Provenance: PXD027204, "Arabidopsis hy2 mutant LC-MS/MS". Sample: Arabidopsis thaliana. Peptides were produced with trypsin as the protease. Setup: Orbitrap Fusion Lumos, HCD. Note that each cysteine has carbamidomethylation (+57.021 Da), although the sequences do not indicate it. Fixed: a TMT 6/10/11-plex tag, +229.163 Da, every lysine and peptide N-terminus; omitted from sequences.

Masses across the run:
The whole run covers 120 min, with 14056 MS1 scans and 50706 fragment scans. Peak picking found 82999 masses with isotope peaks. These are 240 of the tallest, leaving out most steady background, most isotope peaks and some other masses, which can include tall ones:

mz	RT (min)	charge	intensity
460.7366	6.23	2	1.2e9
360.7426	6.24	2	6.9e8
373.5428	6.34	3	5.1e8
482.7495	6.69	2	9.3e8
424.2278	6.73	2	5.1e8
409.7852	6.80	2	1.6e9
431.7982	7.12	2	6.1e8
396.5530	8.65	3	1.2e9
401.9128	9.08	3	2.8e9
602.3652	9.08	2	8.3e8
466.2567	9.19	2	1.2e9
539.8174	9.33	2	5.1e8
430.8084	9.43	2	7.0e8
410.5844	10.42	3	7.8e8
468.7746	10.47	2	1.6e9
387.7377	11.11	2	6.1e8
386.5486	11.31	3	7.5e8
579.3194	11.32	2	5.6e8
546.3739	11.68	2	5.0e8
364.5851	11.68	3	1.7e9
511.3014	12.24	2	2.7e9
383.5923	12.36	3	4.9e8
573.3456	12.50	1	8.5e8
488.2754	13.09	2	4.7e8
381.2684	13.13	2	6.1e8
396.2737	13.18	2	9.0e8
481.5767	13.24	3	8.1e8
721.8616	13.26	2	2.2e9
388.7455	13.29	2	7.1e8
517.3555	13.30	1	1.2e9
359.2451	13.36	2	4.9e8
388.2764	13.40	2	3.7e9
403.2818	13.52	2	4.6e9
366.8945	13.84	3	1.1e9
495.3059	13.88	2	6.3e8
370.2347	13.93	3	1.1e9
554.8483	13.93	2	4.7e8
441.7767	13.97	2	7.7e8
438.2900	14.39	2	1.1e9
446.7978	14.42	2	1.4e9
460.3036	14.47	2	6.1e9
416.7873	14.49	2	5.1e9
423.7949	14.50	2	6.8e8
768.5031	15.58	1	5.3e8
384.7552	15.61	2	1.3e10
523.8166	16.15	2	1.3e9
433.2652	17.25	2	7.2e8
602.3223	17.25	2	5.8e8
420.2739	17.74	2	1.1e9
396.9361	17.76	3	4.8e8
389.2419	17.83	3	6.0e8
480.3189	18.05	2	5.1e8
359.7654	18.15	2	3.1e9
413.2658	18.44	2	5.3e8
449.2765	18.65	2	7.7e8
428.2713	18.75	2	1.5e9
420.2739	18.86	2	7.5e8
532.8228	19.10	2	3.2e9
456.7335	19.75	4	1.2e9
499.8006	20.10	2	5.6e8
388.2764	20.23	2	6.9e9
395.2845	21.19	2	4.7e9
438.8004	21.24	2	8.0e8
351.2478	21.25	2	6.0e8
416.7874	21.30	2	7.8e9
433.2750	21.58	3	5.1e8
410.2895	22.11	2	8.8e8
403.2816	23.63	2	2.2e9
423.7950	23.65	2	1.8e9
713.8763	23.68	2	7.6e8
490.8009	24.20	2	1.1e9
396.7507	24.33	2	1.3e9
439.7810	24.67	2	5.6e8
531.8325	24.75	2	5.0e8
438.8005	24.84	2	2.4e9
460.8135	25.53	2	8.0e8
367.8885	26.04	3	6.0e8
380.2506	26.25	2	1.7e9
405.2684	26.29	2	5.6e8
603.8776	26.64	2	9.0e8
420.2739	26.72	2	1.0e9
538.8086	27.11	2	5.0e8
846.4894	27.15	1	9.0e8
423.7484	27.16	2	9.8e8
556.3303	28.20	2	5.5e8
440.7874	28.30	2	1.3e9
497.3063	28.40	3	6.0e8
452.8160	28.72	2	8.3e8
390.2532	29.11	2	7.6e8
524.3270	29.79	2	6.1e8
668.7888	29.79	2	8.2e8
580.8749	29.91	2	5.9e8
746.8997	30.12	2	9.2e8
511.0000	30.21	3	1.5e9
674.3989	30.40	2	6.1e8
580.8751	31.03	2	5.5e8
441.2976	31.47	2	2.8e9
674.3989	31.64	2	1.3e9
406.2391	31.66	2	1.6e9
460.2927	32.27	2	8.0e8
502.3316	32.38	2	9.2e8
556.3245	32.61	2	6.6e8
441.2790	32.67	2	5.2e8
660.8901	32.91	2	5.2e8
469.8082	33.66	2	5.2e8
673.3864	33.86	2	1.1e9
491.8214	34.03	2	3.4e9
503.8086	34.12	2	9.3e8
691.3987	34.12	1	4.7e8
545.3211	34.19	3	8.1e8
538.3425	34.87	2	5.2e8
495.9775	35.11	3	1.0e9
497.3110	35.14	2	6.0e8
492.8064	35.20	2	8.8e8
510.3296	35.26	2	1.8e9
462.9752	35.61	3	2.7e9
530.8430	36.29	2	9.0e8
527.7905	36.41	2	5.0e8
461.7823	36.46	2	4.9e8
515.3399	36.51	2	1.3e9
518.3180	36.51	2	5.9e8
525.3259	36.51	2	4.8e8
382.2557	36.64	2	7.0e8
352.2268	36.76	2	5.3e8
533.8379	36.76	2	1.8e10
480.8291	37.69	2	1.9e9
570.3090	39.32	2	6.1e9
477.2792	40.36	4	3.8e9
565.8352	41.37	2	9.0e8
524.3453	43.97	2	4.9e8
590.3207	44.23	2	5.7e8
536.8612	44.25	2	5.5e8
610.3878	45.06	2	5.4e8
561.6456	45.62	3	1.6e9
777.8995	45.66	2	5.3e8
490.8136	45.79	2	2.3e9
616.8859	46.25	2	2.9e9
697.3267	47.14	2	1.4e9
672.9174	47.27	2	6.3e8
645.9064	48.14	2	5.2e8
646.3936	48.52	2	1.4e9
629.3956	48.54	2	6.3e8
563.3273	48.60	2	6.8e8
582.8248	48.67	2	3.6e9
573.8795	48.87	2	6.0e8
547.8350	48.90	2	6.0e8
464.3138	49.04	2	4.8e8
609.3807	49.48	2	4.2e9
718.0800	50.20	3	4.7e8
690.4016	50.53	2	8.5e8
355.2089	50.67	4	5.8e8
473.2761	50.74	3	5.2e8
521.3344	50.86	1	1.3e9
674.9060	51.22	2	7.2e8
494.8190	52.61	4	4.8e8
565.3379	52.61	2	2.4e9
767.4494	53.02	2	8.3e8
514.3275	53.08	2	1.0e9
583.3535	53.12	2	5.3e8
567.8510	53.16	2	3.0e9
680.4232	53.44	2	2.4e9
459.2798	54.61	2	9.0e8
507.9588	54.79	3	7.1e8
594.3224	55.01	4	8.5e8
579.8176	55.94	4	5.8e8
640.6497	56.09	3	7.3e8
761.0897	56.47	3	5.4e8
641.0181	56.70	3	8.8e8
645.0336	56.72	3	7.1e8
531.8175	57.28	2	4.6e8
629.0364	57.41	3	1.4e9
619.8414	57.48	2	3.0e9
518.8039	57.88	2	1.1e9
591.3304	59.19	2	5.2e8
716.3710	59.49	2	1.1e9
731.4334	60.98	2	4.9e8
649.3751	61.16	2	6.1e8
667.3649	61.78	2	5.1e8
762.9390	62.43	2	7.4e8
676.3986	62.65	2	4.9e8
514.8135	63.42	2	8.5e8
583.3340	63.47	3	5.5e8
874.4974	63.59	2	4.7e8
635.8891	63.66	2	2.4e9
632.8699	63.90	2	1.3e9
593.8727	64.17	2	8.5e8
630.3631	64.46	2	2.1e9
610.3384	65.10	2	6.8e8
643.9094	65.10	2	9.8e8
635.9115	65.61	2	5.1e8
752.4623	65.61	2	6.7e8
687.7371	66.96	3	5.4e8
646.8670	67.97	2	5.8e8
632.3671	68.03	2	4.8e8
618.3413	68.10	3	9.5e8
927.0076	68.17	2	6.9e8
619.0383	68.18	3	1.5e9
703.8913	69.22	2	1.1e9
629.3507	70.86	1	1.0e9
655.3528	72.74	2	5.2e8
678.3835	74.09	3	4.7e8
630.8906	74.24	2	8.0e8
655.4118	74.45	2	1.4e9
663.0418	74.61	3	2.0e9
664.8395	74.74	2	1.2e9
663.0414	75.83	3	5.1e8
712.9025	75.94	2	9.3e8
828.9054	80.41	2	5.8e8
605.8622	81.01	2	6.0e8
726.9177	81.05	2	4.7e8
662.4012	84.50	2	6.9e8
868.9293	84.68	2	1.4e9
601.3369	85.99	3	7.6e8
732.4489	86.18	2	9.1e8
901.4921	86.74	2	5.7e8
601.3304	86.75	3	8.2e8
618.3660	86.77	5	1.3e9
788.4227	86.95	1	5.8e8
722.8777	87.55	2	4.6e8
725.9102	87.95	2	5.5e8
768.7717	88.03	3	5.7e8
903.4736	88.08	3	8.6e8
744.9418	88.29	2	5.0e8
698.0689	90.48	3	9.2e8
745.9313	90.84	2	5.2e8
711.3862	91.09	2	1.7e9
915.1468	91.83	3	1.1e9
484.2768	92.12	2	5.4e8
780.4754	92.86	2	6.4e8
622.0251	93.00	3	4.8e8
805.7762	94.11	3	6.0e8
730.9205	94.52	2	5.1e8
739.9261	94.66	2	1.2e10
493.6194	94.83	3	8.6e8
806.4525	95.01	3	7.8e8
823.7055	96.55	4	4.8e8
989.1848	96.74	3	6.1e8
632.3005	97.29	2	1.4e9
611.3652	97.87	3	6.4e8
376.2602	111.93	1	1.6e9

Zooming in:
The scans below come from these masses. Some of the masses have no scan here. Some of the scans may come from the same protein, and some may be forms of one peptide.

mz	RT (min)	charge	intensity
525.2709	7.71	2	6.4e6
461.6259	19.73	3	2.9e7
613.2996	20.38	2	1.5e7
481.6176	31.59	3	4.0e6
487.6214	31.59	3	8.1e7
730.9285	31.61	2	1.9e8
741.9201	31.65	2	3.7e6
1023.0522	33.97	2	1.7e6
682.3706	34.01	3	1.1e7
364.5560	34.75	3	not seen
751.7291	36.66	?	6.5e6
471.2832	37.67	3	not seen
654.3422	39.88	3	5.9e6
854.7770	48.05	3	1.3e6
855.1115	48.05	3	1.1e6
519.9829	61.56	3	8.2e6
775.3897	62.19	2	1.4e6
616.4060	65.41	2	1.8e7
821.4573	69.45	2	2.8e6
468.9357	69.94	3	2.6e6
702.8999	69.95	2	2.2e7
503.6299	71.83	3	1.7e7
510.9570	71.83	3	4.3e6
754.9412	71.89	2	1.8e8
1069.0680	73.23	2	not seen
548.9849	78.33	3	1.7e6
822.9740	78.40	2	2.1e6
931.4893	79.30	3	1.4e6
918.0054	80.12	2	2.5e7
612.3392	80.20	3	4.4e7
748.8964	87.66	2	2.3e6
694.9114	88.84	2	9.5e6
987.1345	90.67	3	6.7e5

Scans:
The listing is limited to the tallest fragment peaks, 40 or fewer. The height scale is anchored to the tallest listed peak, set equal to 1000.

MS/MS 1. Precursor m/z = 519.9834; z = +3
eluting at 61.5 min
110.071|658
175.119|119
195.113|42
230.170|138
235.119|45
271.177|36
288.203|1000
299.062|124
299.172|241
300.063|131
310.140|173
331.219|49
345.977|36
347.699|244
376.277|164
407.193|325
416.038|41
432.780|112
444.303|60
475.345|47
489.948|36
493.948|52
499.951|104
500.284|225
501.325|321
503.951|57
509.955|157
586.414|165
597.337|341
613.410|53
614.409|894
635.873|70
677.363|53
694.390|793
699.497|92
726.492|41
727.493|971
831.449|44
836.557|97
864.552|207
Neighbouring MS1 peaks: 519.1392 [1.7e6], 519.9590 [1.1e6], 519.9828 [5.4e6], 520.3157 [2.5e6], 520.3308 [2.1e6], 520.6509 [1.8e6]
Hits:
  TIGIIHPPPDIR 0.99
Protein: Probable splicing factor 3A subunit 1 (At1g14650, Q8RXF1)
Labelled peaks:
ion	m/z
y1	175.119
y2	288.203
y4	500.284
y5	597.337
y5++	299.172
y6	694.390
y6++	347.699
y7	831.449
b1	331.219
b2	444.303
b3	501.325
b4	614.409
b5	727.493
b6	864.552
b6++	432.780
b10++	635.873
y2-NH3	271.177
y6-NH3	677.363
a4	586.414
a5	699.497
a6	836.557
internal PP	195.113
internal HP	235.119
internal PPD	310.140
internal PPPD	407.193
imm H	110.071
tag ion	230.170

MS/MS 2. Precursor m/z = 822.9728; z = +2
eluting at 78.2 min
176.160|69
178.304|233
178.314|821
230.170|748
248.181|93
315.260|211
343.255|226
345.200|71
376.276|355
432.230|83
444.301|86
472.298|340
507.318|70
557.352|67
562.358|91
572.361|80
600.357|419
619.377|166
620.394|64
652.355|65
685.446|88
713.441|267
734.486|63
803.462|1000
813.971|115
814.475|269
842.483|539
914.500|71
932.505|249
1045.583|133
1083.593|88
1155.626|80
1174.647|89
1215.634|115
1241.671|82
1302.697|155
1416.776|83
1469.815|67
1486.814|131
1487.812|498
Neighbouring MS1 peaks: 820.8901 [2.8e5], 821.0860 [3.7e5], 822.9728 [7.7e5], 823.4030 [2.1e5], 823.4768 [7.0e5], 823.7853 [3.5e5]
Hits:
  LEQIEPSGWK 0.99
Protein: DExH-box ATP-dependent RNA helicase DExH15 chloroplastic (ISE2, B9DFG3)
Labelled peaks:
ion	m/z
y1	376.276
y2	562.358
y3	619.377
y5	803.462
y6	932.505
y7	1045.583
y9	1302.697
b1	343.255
b2	472.298
b3	600.357
b4	713.441
b5	842.483
b8	1083.593
y6-H2O	914.500
a1	315.260
a2	444.301
a3	572.361
a4	685.446
prec-H2O++	813.971
tag ion	230.170

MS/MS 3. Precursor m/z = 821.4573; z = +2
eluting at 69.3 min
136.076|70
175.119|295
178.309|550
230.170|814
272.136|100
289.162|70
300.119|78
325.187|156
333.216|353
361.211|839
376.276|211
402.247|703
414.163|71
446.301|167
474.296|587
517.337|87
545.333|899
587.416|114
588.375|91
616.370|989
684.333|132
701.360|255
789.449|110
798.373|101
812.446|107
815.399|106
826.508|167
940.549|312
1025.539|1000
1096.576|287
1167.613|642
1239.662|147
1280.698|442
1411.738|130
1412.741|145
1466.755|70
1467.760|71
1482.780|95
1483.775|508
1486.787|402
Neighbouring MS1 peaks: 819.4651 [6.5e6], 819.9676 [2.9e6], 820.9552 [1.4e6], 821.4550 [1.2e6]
Hits: no confident match
Several fragments fit a peptide of similar m/z: MIAAPINPSDINR, 2+, precursor 820.96. Ions: y1 175.119, y2 289.162, y3 402.247, b2 474.296, b3 545.333, b4 616.370, y6 701.360, y7 815.399, b6 826.508, b7 940.549, y9 1025.539, y10 1096.576, y11 1167.613, b10 1239.662, y12 1280.698

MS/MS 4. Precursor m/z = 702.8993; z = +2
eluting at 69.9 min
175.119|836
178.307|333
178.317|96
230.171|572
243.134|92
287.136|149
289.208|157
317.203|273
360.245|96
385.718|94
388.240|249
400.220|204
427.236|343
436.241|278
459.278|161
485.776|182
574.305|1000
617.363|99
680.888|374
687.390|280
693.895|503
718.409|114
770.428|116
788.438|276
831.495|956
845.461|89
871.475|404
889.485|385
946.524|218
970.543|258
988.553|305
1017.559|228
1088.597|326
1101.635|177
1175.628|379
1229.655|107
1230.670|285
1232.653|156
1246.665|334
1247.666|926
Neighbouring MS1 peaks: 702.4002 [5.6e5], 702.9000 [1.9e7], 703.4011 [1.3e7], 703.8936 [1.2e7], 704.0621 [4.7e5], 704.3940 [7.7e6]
Hits:
  SAADLTTVLER 0.99
Protein: Probable splicing factor 3A subunit 1 (At1g14650, Q8RXF1)
Labelled peaks:
ion	m/z
y1	175.119
y5	617.363
y6	718.409
y7	831.495
y8	946.524
y9	1017.559
y10	1088.597
b1	317.203
b2	388.240
b3	459.278
b4	574.305
b5	687.390
b6	788.438
b7	889.485
b8	988.553
b9	1101.635
b10	1230.670
y2-NH3	287.136
y3-NH3	400.220
b6-H2O	770.428
b7-H2O	871.475
b8-H2O	970.543
a1	289.208
a2	360.245
prec-H2O++	693.895
internal LE	243.134
tag ion	230.171

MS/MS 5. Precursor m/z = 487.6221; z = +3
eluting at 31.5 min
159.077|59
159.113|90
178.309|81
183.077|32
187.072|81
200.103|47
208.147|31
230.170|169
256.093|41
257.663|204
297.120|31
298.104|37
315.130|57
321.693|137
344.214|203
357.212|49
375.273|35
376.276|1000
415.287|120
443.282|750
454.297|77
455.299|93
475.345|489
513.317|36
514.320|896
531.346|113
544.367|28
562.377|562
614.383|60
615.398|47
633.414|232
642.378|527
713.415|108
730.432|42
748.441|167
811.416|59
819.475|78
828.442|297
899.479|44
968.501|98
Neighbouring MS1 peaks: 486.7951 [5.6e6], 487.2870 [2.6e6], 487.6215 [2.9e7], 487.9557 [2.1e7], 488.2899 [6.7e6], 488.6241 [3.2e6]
Hits:
  NVAQADASVK 0.99
Protein: D-3-phosphoglycerate dehydrogenase 1, chloroplastic (PGDH1, O49485)
Labelled peaks:
ion	m/z
y1	376.276
y2	475.345
y3	562.377
y4	633.414
y5	748.441
y6	819.475
b1	344.214
b2	443.282
b3	514.320
b4	642.378
b5	713.415
b6	828.442
b7	899.479
y3-H2O	544.367
y4-H2O	615.398
y5-H2O	730.432
b6-NH3	811.416
b8-H2O	968.501
a2	415.287
a4	614.383
internal AS	159.077
internal AD	187.072
internal AQ	200.103
internal QAD	315.130
tag ion	230.170

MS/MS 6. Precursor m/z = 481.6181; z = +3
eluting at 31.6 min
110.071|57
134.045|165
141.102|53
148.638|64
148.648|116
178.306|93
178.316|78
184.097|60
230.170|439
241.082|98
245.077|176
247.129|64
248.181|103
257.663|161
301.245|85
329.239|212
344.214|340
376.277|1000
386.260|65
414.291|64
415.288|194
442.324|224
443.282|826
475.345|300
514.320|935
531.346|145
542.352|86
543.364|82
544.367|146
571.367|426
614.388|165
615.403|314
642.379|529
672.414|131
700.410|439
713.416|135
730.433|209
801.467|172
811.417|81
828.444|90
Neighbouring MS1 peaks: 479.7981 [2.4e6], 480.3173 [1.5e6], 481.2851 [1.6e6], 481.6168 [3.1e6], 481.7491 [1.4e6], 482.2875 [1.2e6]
Relative to scan 5, this peptide measures about 18.01 Da lighter. The peaks in common include scan 5's b1, b2, b3, b4, b5, b6, y1 and y2. Moved by the same mass: that scan's y3 to 544.367, y4 to 615.403, y5 to 730.433, y6 to 801.467.
Hits:
  NVAQADAS(-18.01)VK 0.90
Protein: D-3-phosphoglycerate dehydrogenase 1, chloroplastic (PGDH1, O49485)
Labelled peaks:
ion	m/z
y1	376.277
y2	475.345
y3	544.367
y4	615.403
y5	730.433
y6	801.467
b1	344.214
b2	443.282
b3	514.320
b4	642.379
b5	713.416
b6	828.444
b6-NH3	811.417
a2	415.288
a4	614.388
tag ion	230.170

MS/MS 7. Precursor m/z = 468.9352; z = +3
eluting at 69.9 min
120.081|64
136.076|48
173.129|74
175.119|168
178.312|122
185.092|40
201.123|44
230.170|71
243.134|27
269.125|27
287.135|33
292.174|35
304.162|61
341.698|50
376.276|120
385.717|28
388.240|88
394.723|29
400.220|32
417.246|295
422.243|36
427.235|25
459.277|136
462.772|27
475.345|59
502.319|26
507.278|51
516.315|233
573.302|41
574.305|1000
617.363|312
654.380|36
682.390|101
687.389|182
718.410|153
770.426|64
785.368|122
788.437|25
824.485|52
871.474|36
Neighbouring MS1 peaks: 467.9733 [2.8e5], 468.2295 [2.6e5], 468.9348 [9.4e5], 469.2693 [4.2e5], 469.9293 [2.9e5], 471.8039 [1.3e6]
The same neutral mass as scan 4, in a different charge state and at about the same time. The peaks in common include scan 4's b2, b3, b4, b5, b6, y1, y5 and y6.
Hits:
  SAADLTTVLER 0.99
Protein: Probable splicing factor 3A subunit 1 (At1g14650, Q8RXF1)
Labelled peaks:
ion	m/z
y1	175.119
y2	304.162
y3	417.246
y4	516.315
y5	617.363
y6	718.410
b2	388.240
b3	459.277
b4	574.305
b5	687.389
b6	788.437
y2-NH3	287.135
y3-NH3	400.220
b6-H2O	770.426
b7-H2O	871.474
internal TV-CO	173.129
internal TV	201.123
internal LE	243.134
tag ion	230.170

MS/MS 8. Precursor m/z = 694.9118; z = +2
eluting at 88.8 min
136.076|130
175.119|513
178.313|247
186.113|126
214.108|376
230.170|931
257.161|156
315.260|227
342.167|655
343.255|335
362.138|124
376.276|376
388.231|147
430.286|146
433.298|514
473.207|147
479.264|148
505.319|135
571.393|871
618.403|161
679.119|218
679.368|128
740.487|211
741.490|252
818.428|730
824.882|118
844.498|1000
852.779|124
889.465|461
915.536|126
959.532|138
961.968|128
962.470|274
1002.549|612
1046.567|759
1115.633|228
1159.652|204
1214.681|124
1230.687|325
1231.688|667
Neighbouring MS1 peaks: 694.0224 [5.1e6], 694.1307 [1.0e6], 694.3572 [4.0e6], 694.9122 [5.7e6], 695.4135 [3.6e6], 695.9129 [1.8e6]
Hits:
  ISLCDALIVR 0.99
Protein: D-3-phosphoglycerate dehydrogenase 1, chloroplastic (PGDH1, O49485) (or a close relative)
Labelled peaks:
ion	m/z
y1	175.119
y5	571.393
y8	959.532
y9	1046.567
b1	343.255
b2	430.286
b5	818.428
b6	889.465
b7	1002.549
b8	1115.633
y2-NH3	257.161
a1	315.260
tag ion	230.170

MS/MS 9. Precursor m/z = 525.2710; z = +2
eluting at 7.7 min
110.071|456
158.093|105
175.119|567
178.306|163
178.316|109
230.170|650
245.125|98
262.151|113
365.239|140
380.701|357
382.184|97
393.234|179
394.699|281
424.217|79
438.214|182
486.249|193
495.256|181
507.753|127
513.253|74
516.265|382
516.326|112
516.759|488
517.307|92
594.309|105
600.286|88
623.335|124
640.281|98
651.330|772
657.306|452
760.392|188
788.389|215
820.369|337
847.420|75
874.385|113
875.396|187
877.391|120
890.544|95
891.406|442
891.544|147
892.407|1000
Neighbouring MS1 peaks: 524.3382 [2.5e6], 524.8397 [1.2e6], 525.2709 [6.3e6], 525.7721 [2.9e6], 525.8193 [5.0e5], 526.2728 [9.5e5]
Hits:
  YGSGGHSR 0.99
Protein: Dynamin-2B (DRP2B, Q9LQ55) (or a close relative)
Labelled peaks:
ion	m/z
y1	175.119
y2	262.151
y5	513.253
y6	600.286
y7	657.306
b1	393.234
b4	594.309
b5	651.330
b6	788.389
b6++	394.699
b7++	438.214
y1-NH3	158.093
y2-NH3	245.125
y3-NH3	382.184
y7-NH3	640.281
a1	365.239
a5	623.335
a6	760.392
prec-H2O++	516.265
prec-NH3++	516.759
imm H	110.071
tag ion	230.170

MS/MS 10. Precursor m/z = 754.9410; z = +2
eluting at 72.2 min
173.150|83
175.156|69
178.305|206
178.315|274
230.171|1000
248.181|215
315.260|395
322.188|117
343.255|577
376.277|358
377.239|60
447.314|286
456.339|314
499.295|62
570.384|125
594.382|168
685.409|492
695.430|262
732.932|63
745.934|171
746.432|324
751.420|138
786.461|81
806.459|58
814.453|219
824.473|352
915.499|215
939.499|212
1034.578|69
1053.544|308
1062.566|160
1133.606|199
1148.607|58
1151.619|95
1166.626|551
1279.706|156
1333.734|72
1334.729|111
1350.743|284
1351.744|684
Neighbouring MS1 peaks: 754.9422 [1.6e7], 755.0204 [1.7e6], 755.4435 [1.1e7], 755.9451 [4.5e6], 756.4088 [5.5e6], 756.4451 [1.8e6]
Hits:
  ILNDETFAK 0.99
Protein: D-3-phosphoglycerate dehydrogenase 1, chloroplastic (PGDH1, O49485)
Labelled peaks:
ion	m/z
y1	376.277
y2	447.314
y3	594.382
y4	695.430
y5	824.473
y6	939.499
y7	1053.544
y8	1166.626
b1	343.255
b2	456.339
b3	570.384
b4	685.409
b5	814.453
b6	915.499
b7	1062.566
b8	1133.606
y5-H2O	806.459
y8-H2O	1148.607
a1	315.260
a5	786.461
a7	1034.578
prec-H2O++	745.934
prec-NH3++	746.432
tag ion	230.171

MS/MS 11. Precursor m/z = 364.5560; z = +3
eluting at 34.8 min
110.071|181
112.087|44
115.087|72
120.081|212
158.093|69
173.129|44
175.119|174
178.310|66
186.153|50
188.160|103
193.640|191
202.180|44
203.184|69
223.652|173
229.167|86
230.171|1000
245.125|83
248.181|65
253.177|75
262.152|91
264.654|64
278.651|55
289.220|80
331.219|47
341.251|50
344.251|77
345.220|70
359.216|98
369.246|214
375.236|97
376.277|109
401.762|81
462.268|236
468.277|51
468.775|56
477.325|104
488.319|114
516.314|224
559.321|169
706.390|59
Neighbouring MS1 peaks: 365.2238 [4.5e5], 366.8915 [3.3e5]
Hits:
  RFPSISR 0.50
  RFPSLSR 0.50
Protein: hypothetical protein (AT9943_LOCUS11747, A0A7G2EPN5)
Labelled peaks (first sequence):
ion	m/z
y1	175.119
y2	262.152
y3	375.236
y4	462.268
y5	559.321
y6	706.390
b1++	193.640
b4++	359.216
y1-NH3	158.093
y2-NH3	245.125
b2-NH3	516.314
imm R-NH3	112.087
imm F	120.081
tag ion	230.171

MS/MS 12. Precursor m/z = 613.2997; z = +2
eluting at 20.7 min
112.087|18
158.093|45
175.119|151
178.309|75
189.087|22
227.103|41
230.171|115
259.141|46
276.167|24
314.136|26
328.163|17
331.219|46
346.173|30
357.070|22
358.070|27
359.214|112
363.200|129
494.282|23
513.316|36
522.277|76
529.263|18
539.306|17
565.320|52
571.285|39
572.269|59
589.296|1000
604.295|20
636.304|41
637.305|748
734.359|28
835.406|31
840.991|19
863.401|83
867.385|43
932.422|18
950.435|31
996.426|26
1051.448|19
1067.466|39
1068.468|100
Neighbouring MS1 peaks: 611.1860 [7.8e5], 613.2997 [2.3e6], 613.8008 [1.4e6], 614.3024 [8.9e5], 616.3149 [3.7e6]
Hits:
  EYDPESTR 0.99
Protein: Dynamin-2B (DRP2B, Q9LQ55) (or a close relative)
Labelled peaks:
ion	m/z
y1	175.119
y2	276.167
y3	363.200
y5	589.296
y7	867.385
b1	359.214
b2	522.277
b3	637.305
b4	734.359
b5	863.401
b6	950.435
y1-NH3	158.093
y2-NH3	259.141
y3-NH3	346.173
y5-H2O	571.285
y5-NH3	572.269
b6-H2O	932.422
a1	331.219
a2	494.282
a5	835.406
prec-H2O++	604.295
internal ST	189.087
internal PE	227.103
internal PES	314.136
imm R-NH3	112.087
tag ion	230.171

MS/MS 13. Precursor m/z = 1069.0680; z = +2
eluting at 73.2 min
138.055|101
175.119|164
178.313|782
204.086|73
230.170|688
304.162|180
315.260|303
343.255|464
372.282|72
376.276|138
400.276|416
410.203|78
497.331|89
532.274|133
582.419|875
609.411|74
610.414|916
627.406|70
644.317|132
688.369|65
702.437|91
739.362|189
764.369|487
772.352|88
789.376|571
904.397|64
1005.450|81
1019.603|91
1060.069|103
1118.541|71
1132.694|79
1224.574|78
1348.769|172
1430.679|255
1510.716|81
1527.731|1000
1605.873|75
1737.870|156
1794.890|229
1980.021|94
Hits:
  LGPLPPSQLTDQEVEER 0.99
Protein: Probable splicing factor 3A subunit 1 (At1g14650, Q8RXF1)
Labelled peaks:
ion	m/z
y1	175.119
y2	304.162
y4	532.274
y6	789.376
y7	904.397
y8	1005.450
y9	1118.541
y12	1430.679
y13	1527.731
y13++	764.369
y15	1737.870
y16	1794.890
b1	343.255
b2	400.276
b3	497.331
b4	610.414
b8	1019.603
b9	1132.694
b11	1348.769
b13	1605.873
y6-NH3	772.352
y13-NH3	1510.716
a1	315.260
a2	372.282
a4	582.419
prec-H2O++	1060.069
internal PPSQ	410.203
tag ion	230.170

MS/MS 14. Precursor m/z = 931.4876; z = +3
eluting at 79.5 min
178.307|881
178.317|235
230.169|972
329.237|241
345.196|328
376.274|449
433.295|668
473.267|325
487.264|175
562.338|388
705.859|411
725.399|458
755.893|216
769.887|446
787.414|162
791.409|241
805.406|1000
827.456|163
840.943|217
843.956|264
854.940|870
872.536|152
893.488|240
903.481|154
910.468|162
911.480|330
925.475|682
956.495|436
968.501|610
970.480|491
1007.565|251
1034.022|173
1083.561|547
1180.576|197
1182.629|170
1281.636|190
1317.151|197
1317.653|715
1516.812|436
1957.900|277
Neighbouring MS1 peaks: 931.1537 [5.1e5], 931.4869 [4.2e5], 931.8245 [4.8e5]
Hits: no reliable match

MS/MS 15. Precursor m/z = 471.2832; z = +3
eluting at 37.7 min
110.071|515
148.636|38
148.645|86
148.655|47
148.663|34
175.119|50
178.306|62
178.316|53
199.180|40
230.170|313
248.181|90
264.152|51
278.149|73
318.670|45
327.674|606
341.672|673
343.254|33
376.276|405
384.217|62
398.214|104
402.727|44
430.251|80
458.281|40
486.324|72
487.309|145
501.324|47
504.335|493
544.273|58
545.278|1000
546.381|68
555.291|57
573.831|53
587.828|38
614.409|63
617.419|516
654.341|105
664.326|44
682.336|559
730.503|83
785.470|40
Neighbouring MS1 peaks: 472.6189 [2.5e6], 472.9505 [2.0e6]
Hits:
  AEDHLLQK 0.99
Protein: hypothetical protein (AT9943_LOCUS11747, A0A7G2EPN5)
Labelled peaks:
ion	m/z
y1	376.276
y2	504.335
y3	617.419
y4	730.503
b2	430.251
b3	545.278
b4	682.336
b4++	341.672
b5++	398.214
y2-H2O	486.324
y2-NH3	487.309
b4-H2O	664.326
a4	654.341
imm H	110.071
tag ion	230.170

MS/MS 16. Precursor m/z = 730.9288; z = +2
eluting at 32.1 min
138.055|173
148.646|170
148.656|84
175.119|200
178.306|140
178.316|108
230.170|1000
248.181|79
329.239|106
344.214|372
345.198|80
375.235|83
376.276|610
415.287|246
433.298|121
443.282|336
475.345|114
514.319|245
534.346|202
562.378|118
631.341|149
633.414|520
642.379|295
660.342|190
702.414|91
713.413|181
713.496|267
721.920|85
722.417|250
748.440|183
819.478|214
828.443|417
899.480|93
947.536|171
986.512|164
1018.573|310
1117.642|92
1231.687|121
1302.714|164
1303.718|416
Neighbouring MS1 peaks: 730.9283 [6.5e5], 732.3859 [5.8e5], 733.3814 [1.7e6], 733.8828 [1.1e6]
Same neutral mass as scan 5, at another charge. Recurring here: scan 5's b6, b7, y1, y2, y3, y4, y5 and y6.
Hits:
  NVAQADASVK 0.99
Protein: D-3-phosphoglycerate dehydrogenase 1, chloroplastic (PGDH1, O49485)
Labelled peaks:
ion	m/z
y1	376.276
y2	475.345
y3	562.378
y4	633.414
y5	748.440
y6	819.478
y7	947.536
y8	1018.573
y9	1117.642
b1	344.214
b2	443.282
b3	514.319
b4	642.379
b5	713.413
b6	828.443
b7	899.480
b8	986.512
a2	415.287
prec-H2O++	721.920
prec-NH3++	722.417
tag ion	230.170

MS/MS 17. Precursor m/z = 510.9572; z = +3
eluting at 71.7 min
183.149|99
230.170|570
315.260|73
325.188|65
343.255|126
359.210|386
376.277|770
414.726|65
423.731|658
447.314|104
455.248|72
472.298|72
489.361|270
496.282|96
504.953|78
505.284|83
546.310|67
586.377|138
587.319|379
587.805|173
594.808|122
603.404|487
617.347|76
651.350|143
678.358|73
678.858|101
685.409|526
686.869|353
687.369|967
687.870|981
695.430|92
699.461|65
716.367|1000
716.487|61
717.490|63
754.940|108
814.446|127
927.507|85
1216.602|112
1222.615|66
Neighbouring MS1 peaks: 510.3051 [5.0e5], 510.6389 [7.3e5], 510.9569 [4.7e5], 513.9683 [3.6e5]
Against scan 10, this peptide measures about 21.98 Da heavier. Recurring here: that scan's b1, b4, y1, y2 and y4.
Hits:
  ILNDETFAK, carrying a sodium ion in place of a proton (+21.982 Da) at an undetermined site 0.90
Protein: D-3-phosphoglycerate dehydrogenase 1, chloroplastic (PGDH1, O49485)
Labelled peaks:
ion	m/z
y1	376.277
y2	447.314
y4	695.430
y5++	423.731
y8++	594.808
b1	343.255
b4	685.409
y5-H2O++	414.726
a1	315.260
prec-H2O+++	504.953
prec-NH3+++	505.284
tag ion	230.170

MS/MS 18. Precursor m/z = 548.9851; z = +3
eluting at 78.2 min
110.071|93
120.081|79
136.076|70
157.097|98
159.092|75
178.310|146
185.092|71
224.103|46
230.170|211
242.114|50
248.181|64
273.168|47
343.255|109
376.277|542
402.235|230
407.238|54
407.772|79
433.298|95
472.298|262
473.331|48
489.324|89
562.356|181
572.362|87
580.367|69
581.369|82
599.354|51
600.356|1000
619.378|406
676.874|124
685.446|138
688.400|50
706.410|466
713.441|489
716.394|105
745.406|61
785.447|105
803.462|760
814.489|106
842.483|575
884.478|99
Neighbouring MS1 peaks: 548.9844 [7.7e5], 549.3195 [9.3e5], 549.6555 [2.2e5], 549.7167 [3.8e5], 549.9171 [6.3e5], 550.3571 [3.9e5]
The same neutral mass as scan 2, at another charge and at about the same time. The peaks in common include that scan's b2, b3, b4, b5, y1, y2, y3 and y5.
Hits:
  LEQIEPSGWK 0.99
Protein: DExH-box ATP-dependent RNA helicase DExH15 chloroplastic (ISE2, B9DFG3)
Labelled peaks:
ion	m/z
y1	376.277
y2	562.356
y3	619.378
y4	706.410
y5	803.462
y5++	402.235
b1	343.255
b2	472.298
b3	600.356
b4	713.441
b5	842.483
y2-NH3++	273.168
y4-H2O	688.400
y5-H2O	785.447
a3	572.362
a4	685.446
a5	814.489
internal PS-CO	157.097
internal PS	185.092
internal PSG-H2O	224.103
internal PSG	242.114
imm W	159.092
tag ion	230.170

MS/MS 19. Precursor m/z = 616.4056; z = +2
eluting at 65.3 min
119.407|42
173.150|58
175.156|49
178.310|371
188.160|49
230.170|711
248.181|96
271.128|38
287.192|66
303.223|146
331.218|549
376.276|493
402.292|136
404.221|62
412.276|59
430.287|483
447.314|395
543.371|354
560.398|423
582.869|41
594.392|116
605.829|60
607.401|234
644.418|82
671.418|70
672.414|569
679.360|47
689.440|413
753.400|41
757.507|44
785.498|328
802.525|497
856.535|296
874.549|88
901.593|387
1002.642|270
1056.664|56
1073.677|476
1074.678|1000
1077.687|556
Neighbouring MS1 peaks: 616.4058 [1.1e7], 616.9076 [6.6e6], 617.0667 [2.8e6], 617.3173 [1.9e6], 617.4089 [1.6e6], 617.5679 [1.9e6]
Hits:
  TVLELAK 0.99
Protein: Dynamin-2B (DRP2B, Q9LQ55)
Labelled peaks:
ion	m/z
y1	376.276
y2	447.314
y3	560.398
y4	689.440
y5	802.525
y6	901.593
b1	331.218
b2	430.287
b3	543.371
b4	672.414
b5	785.498
b6	856.535
b2-H2O	412.276
a1	303.223
a2	402.292
a4	644.418
a5	757.507
prec-H2O++	607.401
tag ion	230.170

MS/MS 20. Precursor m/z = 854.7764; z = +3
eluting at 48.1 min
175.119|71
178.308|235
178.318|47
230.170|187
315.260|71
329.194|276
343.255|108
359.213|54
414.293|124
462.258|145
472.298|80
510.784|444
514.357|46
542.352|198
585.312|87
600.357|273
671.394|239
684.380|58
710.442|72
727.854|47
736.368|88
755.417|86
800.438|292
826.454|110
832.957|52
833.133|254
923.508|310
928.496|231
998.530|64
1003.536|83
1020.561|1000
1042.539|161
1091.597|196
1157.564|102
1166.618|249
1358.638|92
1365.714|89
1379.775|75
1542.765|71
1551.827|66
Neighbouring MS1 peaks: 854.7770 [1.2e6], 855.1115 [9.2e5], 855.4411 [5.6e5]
Hits:
  ELQAEQNN(+0.98)SNLAPPAAVATHTR 0.85
  ELQAEQNNSN(+0.98)LAPPAAVATHTR 0.10
Protein: Probable splicing factor 3A subunit 1 (At1g14650, Q8RXF1)
Labelled peaks (first sequence):
ion	m/z
y1	175.119
y5	585.312
y6	684.380
y7	755.417
y8	826.454
y9	923.508
y9++	462.258
y10	1020.561
y10++	510.784
y11	1091.597
b1	359.213
b2	472.298
b3	600.357
b4	671.394
b5	800.438
b6	928.496
b7	1042.539
b8	1157.564
b10	1358.638
b12	1542.765
y10-NH3	1003.536
tag ion	230.170

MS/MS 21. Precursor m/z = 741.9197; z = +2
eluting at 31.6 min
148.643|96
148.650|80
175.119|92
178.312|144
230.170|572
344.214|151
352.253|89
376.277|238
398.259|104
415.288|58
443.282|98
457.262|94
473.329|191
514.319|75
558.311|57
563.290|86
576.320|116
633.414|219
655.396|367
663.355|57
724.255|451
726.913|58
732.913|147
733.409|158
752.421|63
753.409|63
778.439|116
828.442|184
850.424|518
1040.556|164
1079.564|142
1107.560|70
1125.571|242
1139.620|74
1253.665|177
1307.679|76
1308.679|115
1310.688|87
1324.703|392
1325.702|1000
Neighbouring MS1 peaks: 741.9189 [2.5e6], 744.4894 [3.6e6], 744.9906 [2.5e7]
Against scan 5, the neutral mass is about 21.98 Da heavier. Recurring here: that scan's b1, b2, b3, y1 and y4. Moved by the same mass: scan 5's b6 to 850.424.
Hits:
  NVAQADASVK with a sodium ion in place of a proton (+21.982 Da); the site is not settled 0.90
Protein: D-3-phosphoglycerate dehydrogenase 1, chloroplastic (PGDH1, O49485)
Labelled peaks:
ion	m/z
y1	376.277
y4	633.414
y8	1040.556
y9	1139.620
b1	344.214
b2	443.282
b3	514.319
b6	850.424
b9	1107.560
a2	415.288
a9	1079.564
prec-H2O++	732.913
prec-NH3++	733.409
tag ion	230.170

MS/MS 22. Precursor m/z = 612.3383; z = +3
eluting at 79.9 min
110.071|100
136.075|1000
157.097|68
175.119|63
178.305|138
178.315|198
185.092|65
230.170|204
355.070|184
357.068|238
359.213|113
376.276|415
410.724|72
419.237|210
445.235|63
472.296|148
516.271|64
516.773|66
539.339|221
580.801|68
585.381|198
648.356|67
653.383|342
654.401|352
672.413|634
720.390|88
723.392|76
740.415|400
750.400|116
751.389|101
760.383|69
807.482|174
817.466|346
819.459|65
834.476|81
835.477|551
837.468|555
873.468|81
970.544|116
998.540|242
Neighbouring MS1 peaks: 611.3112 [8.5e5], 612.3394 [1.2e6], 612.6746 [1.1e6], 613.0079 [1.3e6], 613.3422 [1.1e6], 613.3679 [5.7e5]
Hits:
  EILSYYPSNYK 0.99
Protein: NADH dehydrogenase [ubiquinone] flavoprotein 2, mitochondrial (At4g02580, O22769)
Labelled peaks:
ion	m/z
y1	376.276
y2	539.339
y3	653.383
y4	740.415
y5	837.468
y5++	419.237
b1	359.213
b2	472.296
b3	585.381
b4	672.413
b5	835.477
b6	998.540
y4-NH3	723.392
y5-H2O	819.459
y5-NH3++	410.724
b4-H2O	654.401
b5-H2O	817.466
a5	807.482
a6	970.544
internal PS-CO	157.097
internal PS	185.092
imm Y	136.075
tag ion	230.170

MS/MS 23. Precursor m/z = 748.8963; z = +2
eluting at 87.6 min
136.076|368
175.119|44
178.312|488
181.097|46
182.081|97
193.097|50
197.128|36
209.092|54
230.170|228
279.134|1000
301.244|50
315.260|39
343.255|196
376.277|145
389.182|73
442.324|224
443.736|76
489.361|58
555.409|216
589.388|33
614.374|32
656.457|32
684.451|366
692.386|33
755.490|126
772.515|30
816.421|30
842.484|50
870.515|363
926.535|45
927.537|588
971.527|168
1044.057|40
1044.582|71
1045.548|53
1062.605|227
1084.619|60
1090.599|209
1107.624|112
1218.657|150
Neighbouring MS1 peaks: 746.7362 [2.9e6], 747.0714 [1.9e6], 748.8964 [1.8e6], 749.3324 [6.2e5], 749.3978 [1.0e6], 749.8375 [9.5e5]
Hits:
  IVLEADGYQPY 0.99
Protein: Dynamin-2B (DRP2B, Q9LQ55)
Labelled peaks:
ion	m/z
y1	182.081
y2	279.134
b1	343.255
b2	442.324
b3	555.409
b4	684.451
b5	755.490
b6	870.515
b7	927.537
b8	1090.599
b9	1218.657
y3-H2O	389.182
a1	315.260
a4	656.457
a8	1062.605
imm Y	136.076
tag ion	230.170

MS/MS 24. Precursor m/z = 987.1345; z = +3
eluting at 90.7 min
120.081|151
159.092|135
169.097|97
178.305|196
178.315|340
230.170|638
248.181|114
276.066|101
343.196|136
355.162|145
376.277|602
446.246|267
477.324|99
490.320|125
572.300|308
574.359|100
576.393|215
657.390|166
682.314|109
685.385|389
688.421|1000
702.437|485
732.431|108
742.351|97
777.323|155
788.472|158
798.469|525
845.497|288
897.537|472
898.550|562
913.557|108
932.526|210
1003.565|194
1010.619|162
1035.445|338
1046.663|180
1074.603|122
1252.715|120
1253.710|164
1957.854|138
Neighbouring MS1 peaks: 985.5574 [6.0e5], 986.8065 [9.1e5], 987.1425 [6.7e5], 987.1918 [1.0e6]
Hits:
  TN(+0.98)GGSSGEDWM(+15.99)NAFNAAASGPDSLK 0.75
  TN(+0.98)GGSSGEDW(+15.99)MNAFNAAASGPDSLK 0.10
Protein: Dynamin-2B (DRP2B, Q9LQ55)
Labelled peaks (first sequence):
ion	m/z
y1	376.277
y3	576.393
y5	788.472
y6	845.497
y7	932.526
y8	1003.565
y9	1074.603
b2	446.246
b9	1035.445
imm F	120.081
imm W	159.092
tag ion	230.170

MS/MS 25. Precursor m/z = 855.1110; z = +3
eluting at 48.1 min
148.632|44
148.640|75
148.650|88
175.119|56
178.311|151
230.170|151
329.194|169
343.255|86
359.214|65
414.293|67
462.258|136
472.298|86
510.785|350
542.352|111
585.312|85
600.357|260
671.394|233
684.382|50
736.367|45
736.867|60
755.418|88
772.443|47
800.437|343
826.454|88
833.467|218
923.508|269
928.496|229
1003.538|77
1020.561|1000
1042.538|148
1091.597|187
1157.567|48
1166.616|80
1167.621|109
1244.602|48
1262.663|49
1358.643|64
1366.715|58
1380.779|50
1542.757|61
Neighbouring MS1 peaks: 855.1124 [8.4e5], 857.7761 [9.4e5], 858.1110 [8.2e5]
Hits:
  ELQAEQNN(+0.98)SNLAPPAAVATHTR with an M+1 precursor 0.85
Protein: Probable splicing factor 3A subunit 1 (At1g14650, Q8RXF1)
Labelled peaks:
ion	m/z
y1	175.119
y5	585.312
y6	684.382
y7	755.418
y8	826.454
y9	923.508
y9++	462.258
y10	1020.561
y10++	510.785
y11	1091.597
b1	359.214
b2	472.298
b3	600.357
b4	671.394
b5	800.437
b6	928.496
b7	1042.538
b8	1157.567
b9	1244.602
b10	1358.643
b12	1542.757
y10-NH3	1003.538
a5	772.443
tag ion	230.170

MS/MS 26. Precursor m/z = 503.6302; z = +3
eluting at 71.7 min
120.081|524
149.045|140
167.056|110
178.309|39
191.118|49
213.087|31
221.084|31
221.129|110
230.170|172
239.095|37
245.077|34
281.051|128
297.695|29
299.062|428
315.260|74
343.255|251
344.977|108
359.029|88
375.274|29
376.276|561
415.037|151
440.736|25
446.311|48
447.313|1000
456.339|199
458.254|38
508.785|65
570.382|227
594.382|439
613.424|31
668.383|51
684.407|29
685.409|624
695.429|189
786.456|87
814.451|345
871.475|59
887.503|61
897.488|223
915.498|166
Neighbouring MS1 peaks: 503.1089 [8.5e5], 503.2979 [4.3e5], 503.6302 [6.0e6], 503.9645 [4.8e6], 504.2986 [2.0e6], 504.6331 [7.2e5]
Same neutral mass as scan 10, at another charge. The peaks in common include that scan's b3, b4, b5, b6, y1, y2, y3 and y4.
Hits:
  ILNDETFAK 0.99
Protein: D-3-phosphoglycerate dehydrogenase 1, chloroplastic (PGDH1, O49485)
Labelled peaks:
ion	m/z
y1	376.276
y2	447.313
y3	594.382
y3++	297.695
y4	695.429
b1	343.255
b2	456.339
b3	570.382
b4	685.409
b5	814.451
b6	915.498
b4-NH3	668.383
b6-H2O	897.488
a1	315.260
a5	786.456
a6	887.503
internal DE	245.077
imm F	120.081
tag ion	230.170

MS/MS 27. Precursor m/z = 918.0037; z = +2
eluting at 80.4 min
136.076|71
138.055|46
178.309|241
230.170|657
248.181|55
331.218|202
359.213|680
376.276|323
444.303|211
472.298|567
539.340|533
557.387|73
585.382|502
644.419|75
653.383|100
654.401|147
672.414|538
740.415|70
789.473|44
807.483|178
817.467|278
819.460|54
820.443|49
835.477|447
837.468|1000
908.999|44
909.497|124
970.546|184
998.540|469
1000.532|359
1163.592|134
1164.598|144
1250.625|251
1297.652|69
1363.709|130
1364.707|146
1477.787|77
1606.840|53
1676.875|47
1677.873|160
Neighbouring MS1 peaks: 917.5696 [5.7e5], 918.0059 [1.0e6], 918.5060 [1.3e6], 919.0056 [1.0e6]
The same neutral mass as scan 22, in a different charge state. Shared peaks include scan 22's b4, b5, b6, y1, y2, y3, y4 and y5.
Hits:
  EILSYYPSNYK 0.99
Protein: NADH dehydrogenase [ubiquinone] flavoprotein 2, mitochondrial (At4g02580, O22769)
Labelled peaks:
ion	m/z
y1	376.276
y2	539.340
y3	653.383
y4	740.415
y5	837.468
y6	1000.532
y7	1163.592
y8	1250.625
y9	1363.709
b1	359.213
b2	472.298
b3	585.382
b4	672.414
b5	835.477
b6	998.540
y5-H2O	819.460
y5-NH3	820.443
b4-H2O	654.401
b5-H2O	817.467
a1	331.218
a2	444.303
a3	557.387
a4	644.419
a5	807.483
a6	970.546
prec-H2O++	908.999
prec-NH3++	909.497
imm Y	136.076
tag ion	230.170
y7 M+1	1164.598
y9 M+1	1364.707

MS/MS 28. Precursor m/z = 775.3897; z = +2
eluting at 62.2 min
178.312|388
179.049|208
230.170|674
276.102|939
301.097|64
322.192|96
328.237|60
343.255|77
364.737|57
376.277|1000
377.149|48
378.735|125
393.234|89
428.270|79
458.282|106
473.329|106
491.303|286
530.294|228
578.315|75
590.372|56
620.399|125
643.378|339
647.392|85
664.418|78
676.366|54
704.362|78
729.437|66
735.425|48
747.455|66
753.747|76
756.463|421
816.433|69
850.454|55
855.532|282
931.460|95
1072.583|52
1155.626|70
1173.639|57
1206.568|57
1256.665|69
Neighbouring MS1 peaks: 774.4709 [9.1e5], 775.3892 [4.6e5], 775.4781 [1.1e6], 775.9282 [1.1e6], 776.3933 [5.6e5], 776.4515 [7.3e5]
Hits:
  YHLLVCGTTPC 0.99
Protein: NADH dehydrogenase [ubiquinone] flavoprotein 2, mitochondrial (At4g02580, O22769)
Labelled peaks:
ion	m/z
y1	179.049
y2	276.102
y3	377.149
b1	393.234
b2	530.294
b3	643.378
b4	756.463
b5	855.532
b5++	428.270
b7	1072.583
b8	1173.639
b8-H2O	1155.626
b8-H2O++	578.315
b9-H2O	1256.665
tag ion	230.170

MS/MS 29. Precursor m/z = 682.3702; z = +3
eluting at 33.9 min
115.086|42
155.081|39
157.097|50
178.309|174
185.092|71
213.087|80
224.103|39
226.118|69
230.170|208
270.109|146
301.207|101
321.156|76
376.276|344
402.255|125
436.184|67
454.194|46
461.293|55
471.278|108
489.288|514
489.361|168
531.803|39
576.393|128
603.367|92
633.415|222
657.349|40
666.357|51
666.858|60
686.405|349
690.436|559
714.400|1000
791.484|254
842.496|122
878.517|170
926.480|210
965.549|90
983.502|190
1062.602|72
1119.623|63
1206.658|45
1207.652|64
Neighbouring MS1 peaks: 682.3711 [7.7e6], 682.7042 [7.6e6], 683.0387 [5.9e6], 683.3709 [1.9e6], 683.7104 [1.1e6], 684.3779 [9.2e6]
Hits:
  ATSPQPDGPSSTGGSLK 0.99
Protein: Dynamin-2B (DRP2B, Q9LQ55)
Labelled peaks:
ion	m/z
y1	376.276
y2	489.361
y3	576.393
y4	633.415
y5	690.436
y6	791.484
y7	878.517
y8	965.549
y9	1062.602
y9++	531.803
y10	1119.623
y12++	666.357
b1	301.207
b2	402.255
b3	489.288
b5	714.400
b7	926.480
b8	983.502
y12-H2O++	657.349
b3-H2O	471.278
a3	461.293
a5	686.405
internal GP	155.081
internal SP-CO	157.097
internal SP	185.092
internal PD	213.087
internal PQ	226.118
internal PDG	270.109
internal PDGPS	454.194
tag ion	230.170
y12++ M+1	666.858

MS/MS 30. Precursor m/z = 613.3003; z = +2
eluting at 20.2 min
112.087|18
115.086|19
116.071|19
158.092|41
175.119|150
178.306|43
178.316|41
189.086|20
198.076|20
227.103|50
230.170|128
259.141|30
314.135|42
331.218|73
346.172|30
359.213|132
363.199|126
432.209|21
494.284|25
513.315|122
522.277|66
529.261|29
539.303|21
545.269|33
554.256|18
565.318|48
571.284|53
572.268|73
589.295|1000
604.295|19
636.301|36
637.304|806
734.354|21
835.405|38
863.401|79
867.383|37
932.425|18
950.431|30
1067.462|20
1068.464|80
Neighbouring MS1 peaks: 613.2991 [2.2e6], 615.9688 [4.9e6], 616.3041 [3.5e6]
Same precursor as scan 12. The peaks in common include that scan's b3, b4, b5, b6, y1, y3, y5 and y7.
Hits:
  EYDPESTR 0.99
Protein: Dynamin-2B (DRP2B, Q9LQ55) (or a close relative)
Labelled peaks:
ion	m/z
y1	175.119
y3	363.199
y5	589.295
y7	867.383
b1	359.213
b2	522.277
b3	637.304
b4	734.354
b5	863.401
b6	950.431
y1-NH3	158.092
y2-NH3	259.141
y3-NH3	346.172
y5-H2O	571.284
y5-NH3	572.268
b6-H2O	932.425
a1	331.218
a2	494.284
a5	835.405
prec-H2O++	604.295
internal ST	189.086
internal PE	227.103
internal PES	314.135
imm R-NH3	112.087
tag ion	230.170

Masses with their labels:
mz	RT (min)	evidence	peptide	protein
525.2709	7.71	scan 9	YGSGGHSR	DRP2B (or a close relative)
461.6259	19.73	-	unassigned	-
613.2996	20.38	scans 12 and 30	EYDPESTR	DRP2B (or a close relative)
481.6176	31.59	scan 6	NVAQADAS(-18.01)VK	PGDH1
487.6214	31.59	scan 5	NVAQADASVK	PGDH1
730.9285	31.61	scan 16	NVAQADASVK	PGDH1
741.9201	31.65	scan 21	NVAQADASVK, carrying a sodium ion in place of a proton (+21.982 Da) at an undetermined site	PGDH1
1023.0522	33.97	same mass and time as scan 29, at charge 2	ATSPQPDGPSSTGGSLK	DRP2B
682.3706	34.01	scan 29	ATSPQPDGPSSTGGSLK	DRP2B
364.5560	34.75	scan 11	RFPSISR (I or L uncertain)	hypothetical protein (A0A7G2EPN5)
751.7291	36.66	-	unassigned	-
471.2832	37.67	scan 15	AEDHLLQK	hypothetical protein (A0A7G2EPN5)
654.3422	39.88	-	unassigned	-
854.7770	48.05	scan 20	ELQAEQNN(+0.98)SNLAPPAAVATHTR (site uncertain)	At1g14650
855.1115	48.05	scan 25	ELQAEQNN(+0.98)SNLAPPAAVATHTR with an M+1 precursor	At1g14650
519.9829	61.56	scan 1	TIGIIHPPPDIR	At1g14650
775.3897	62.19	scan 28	YHLLVCGTTPC	At4g02580
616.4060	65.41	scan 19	TVLELAK	DRP2B
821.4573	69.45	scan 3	unassigned	-
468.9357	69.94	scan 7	SAADLTTVLER	At1g14650
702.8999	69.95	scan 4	SAADLTTVLER	At1g14650
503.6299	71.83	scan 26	ILNDETFAK	PGDH1
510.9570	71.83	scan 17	ILNDETFAK + a sodium ion in place of a proton (+21.982 Da) (site open)	PGDH1
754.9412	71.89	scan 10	ILNDETFAK	PGDH1
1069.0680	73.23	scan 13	LGPLPPSQLTDQEVEER	At1g14650
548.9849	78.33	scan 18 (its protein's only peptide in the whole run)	LEQIEPSGWK	ISE2 (rests on one peptide)
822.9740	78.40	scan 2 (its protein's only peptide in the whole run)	LEQIEPSGWK	ISE2 (rests on one peptide)
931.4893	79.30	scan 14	unassigned	-
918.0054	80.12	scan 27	EILSYYPSNYK	At4g02580
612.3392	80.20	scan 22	EILSYYPSNYK	At4g02580
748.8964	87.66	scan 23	IVLEADGYQPY	DRP2B
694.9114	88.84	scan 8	ISLCDALIVR	PGDH1 (or a close relative)
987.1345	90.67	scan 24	TN(+0.98)GGSSGEDWM(+15.99)NAFNAAASGPDSLK (site uncertain)	DRP2B

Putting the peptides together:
- Scans 1, 4, 7, 13, 20 and 25: 4 peptides of Probable splicing factor 3A subunit 1 (At1g14650, Q8RXF1). These scans cover residues 19-69 and 259-269 of its 785 residues.
- Scans 5, 6, 8, 10, 16, 17, 21 and 26: 3 peptides of D-3-phosphoglycerate dehydrogenase 1, chloroplastic (PGDH1, O49485). These scans cover residues 99-108, 175-184 and 271-279 of its 603 residues. 1 of the peptides could also come from a close relative.
- Scans 9, 12, 19, 23, 24, 29 and 30: 6 peptides of Dynamin-2B (DRP2B, Q9LQ55). These scans cover residues 191-198, 392-402, 416-422, 531-547, 847-871 and 873-880 of its 920 residues. 2 of the peptides could also come from a close relative.
- Scans 11 and 15: 2 peptides of hypothetical protein (AT9943_LOCUS11747, A0A7G2EPN5). These scans cover residues 16-23 and 361-367 of its 619 residues.
- Scans 22, 27 and 28: 2 peptides of NADH dehydrogenase [ubiquinone] flavoprotein 2, mitochondrial (At4g02580, O22769). These scans cover residues 59-69 and 125-135 of its 255 residues.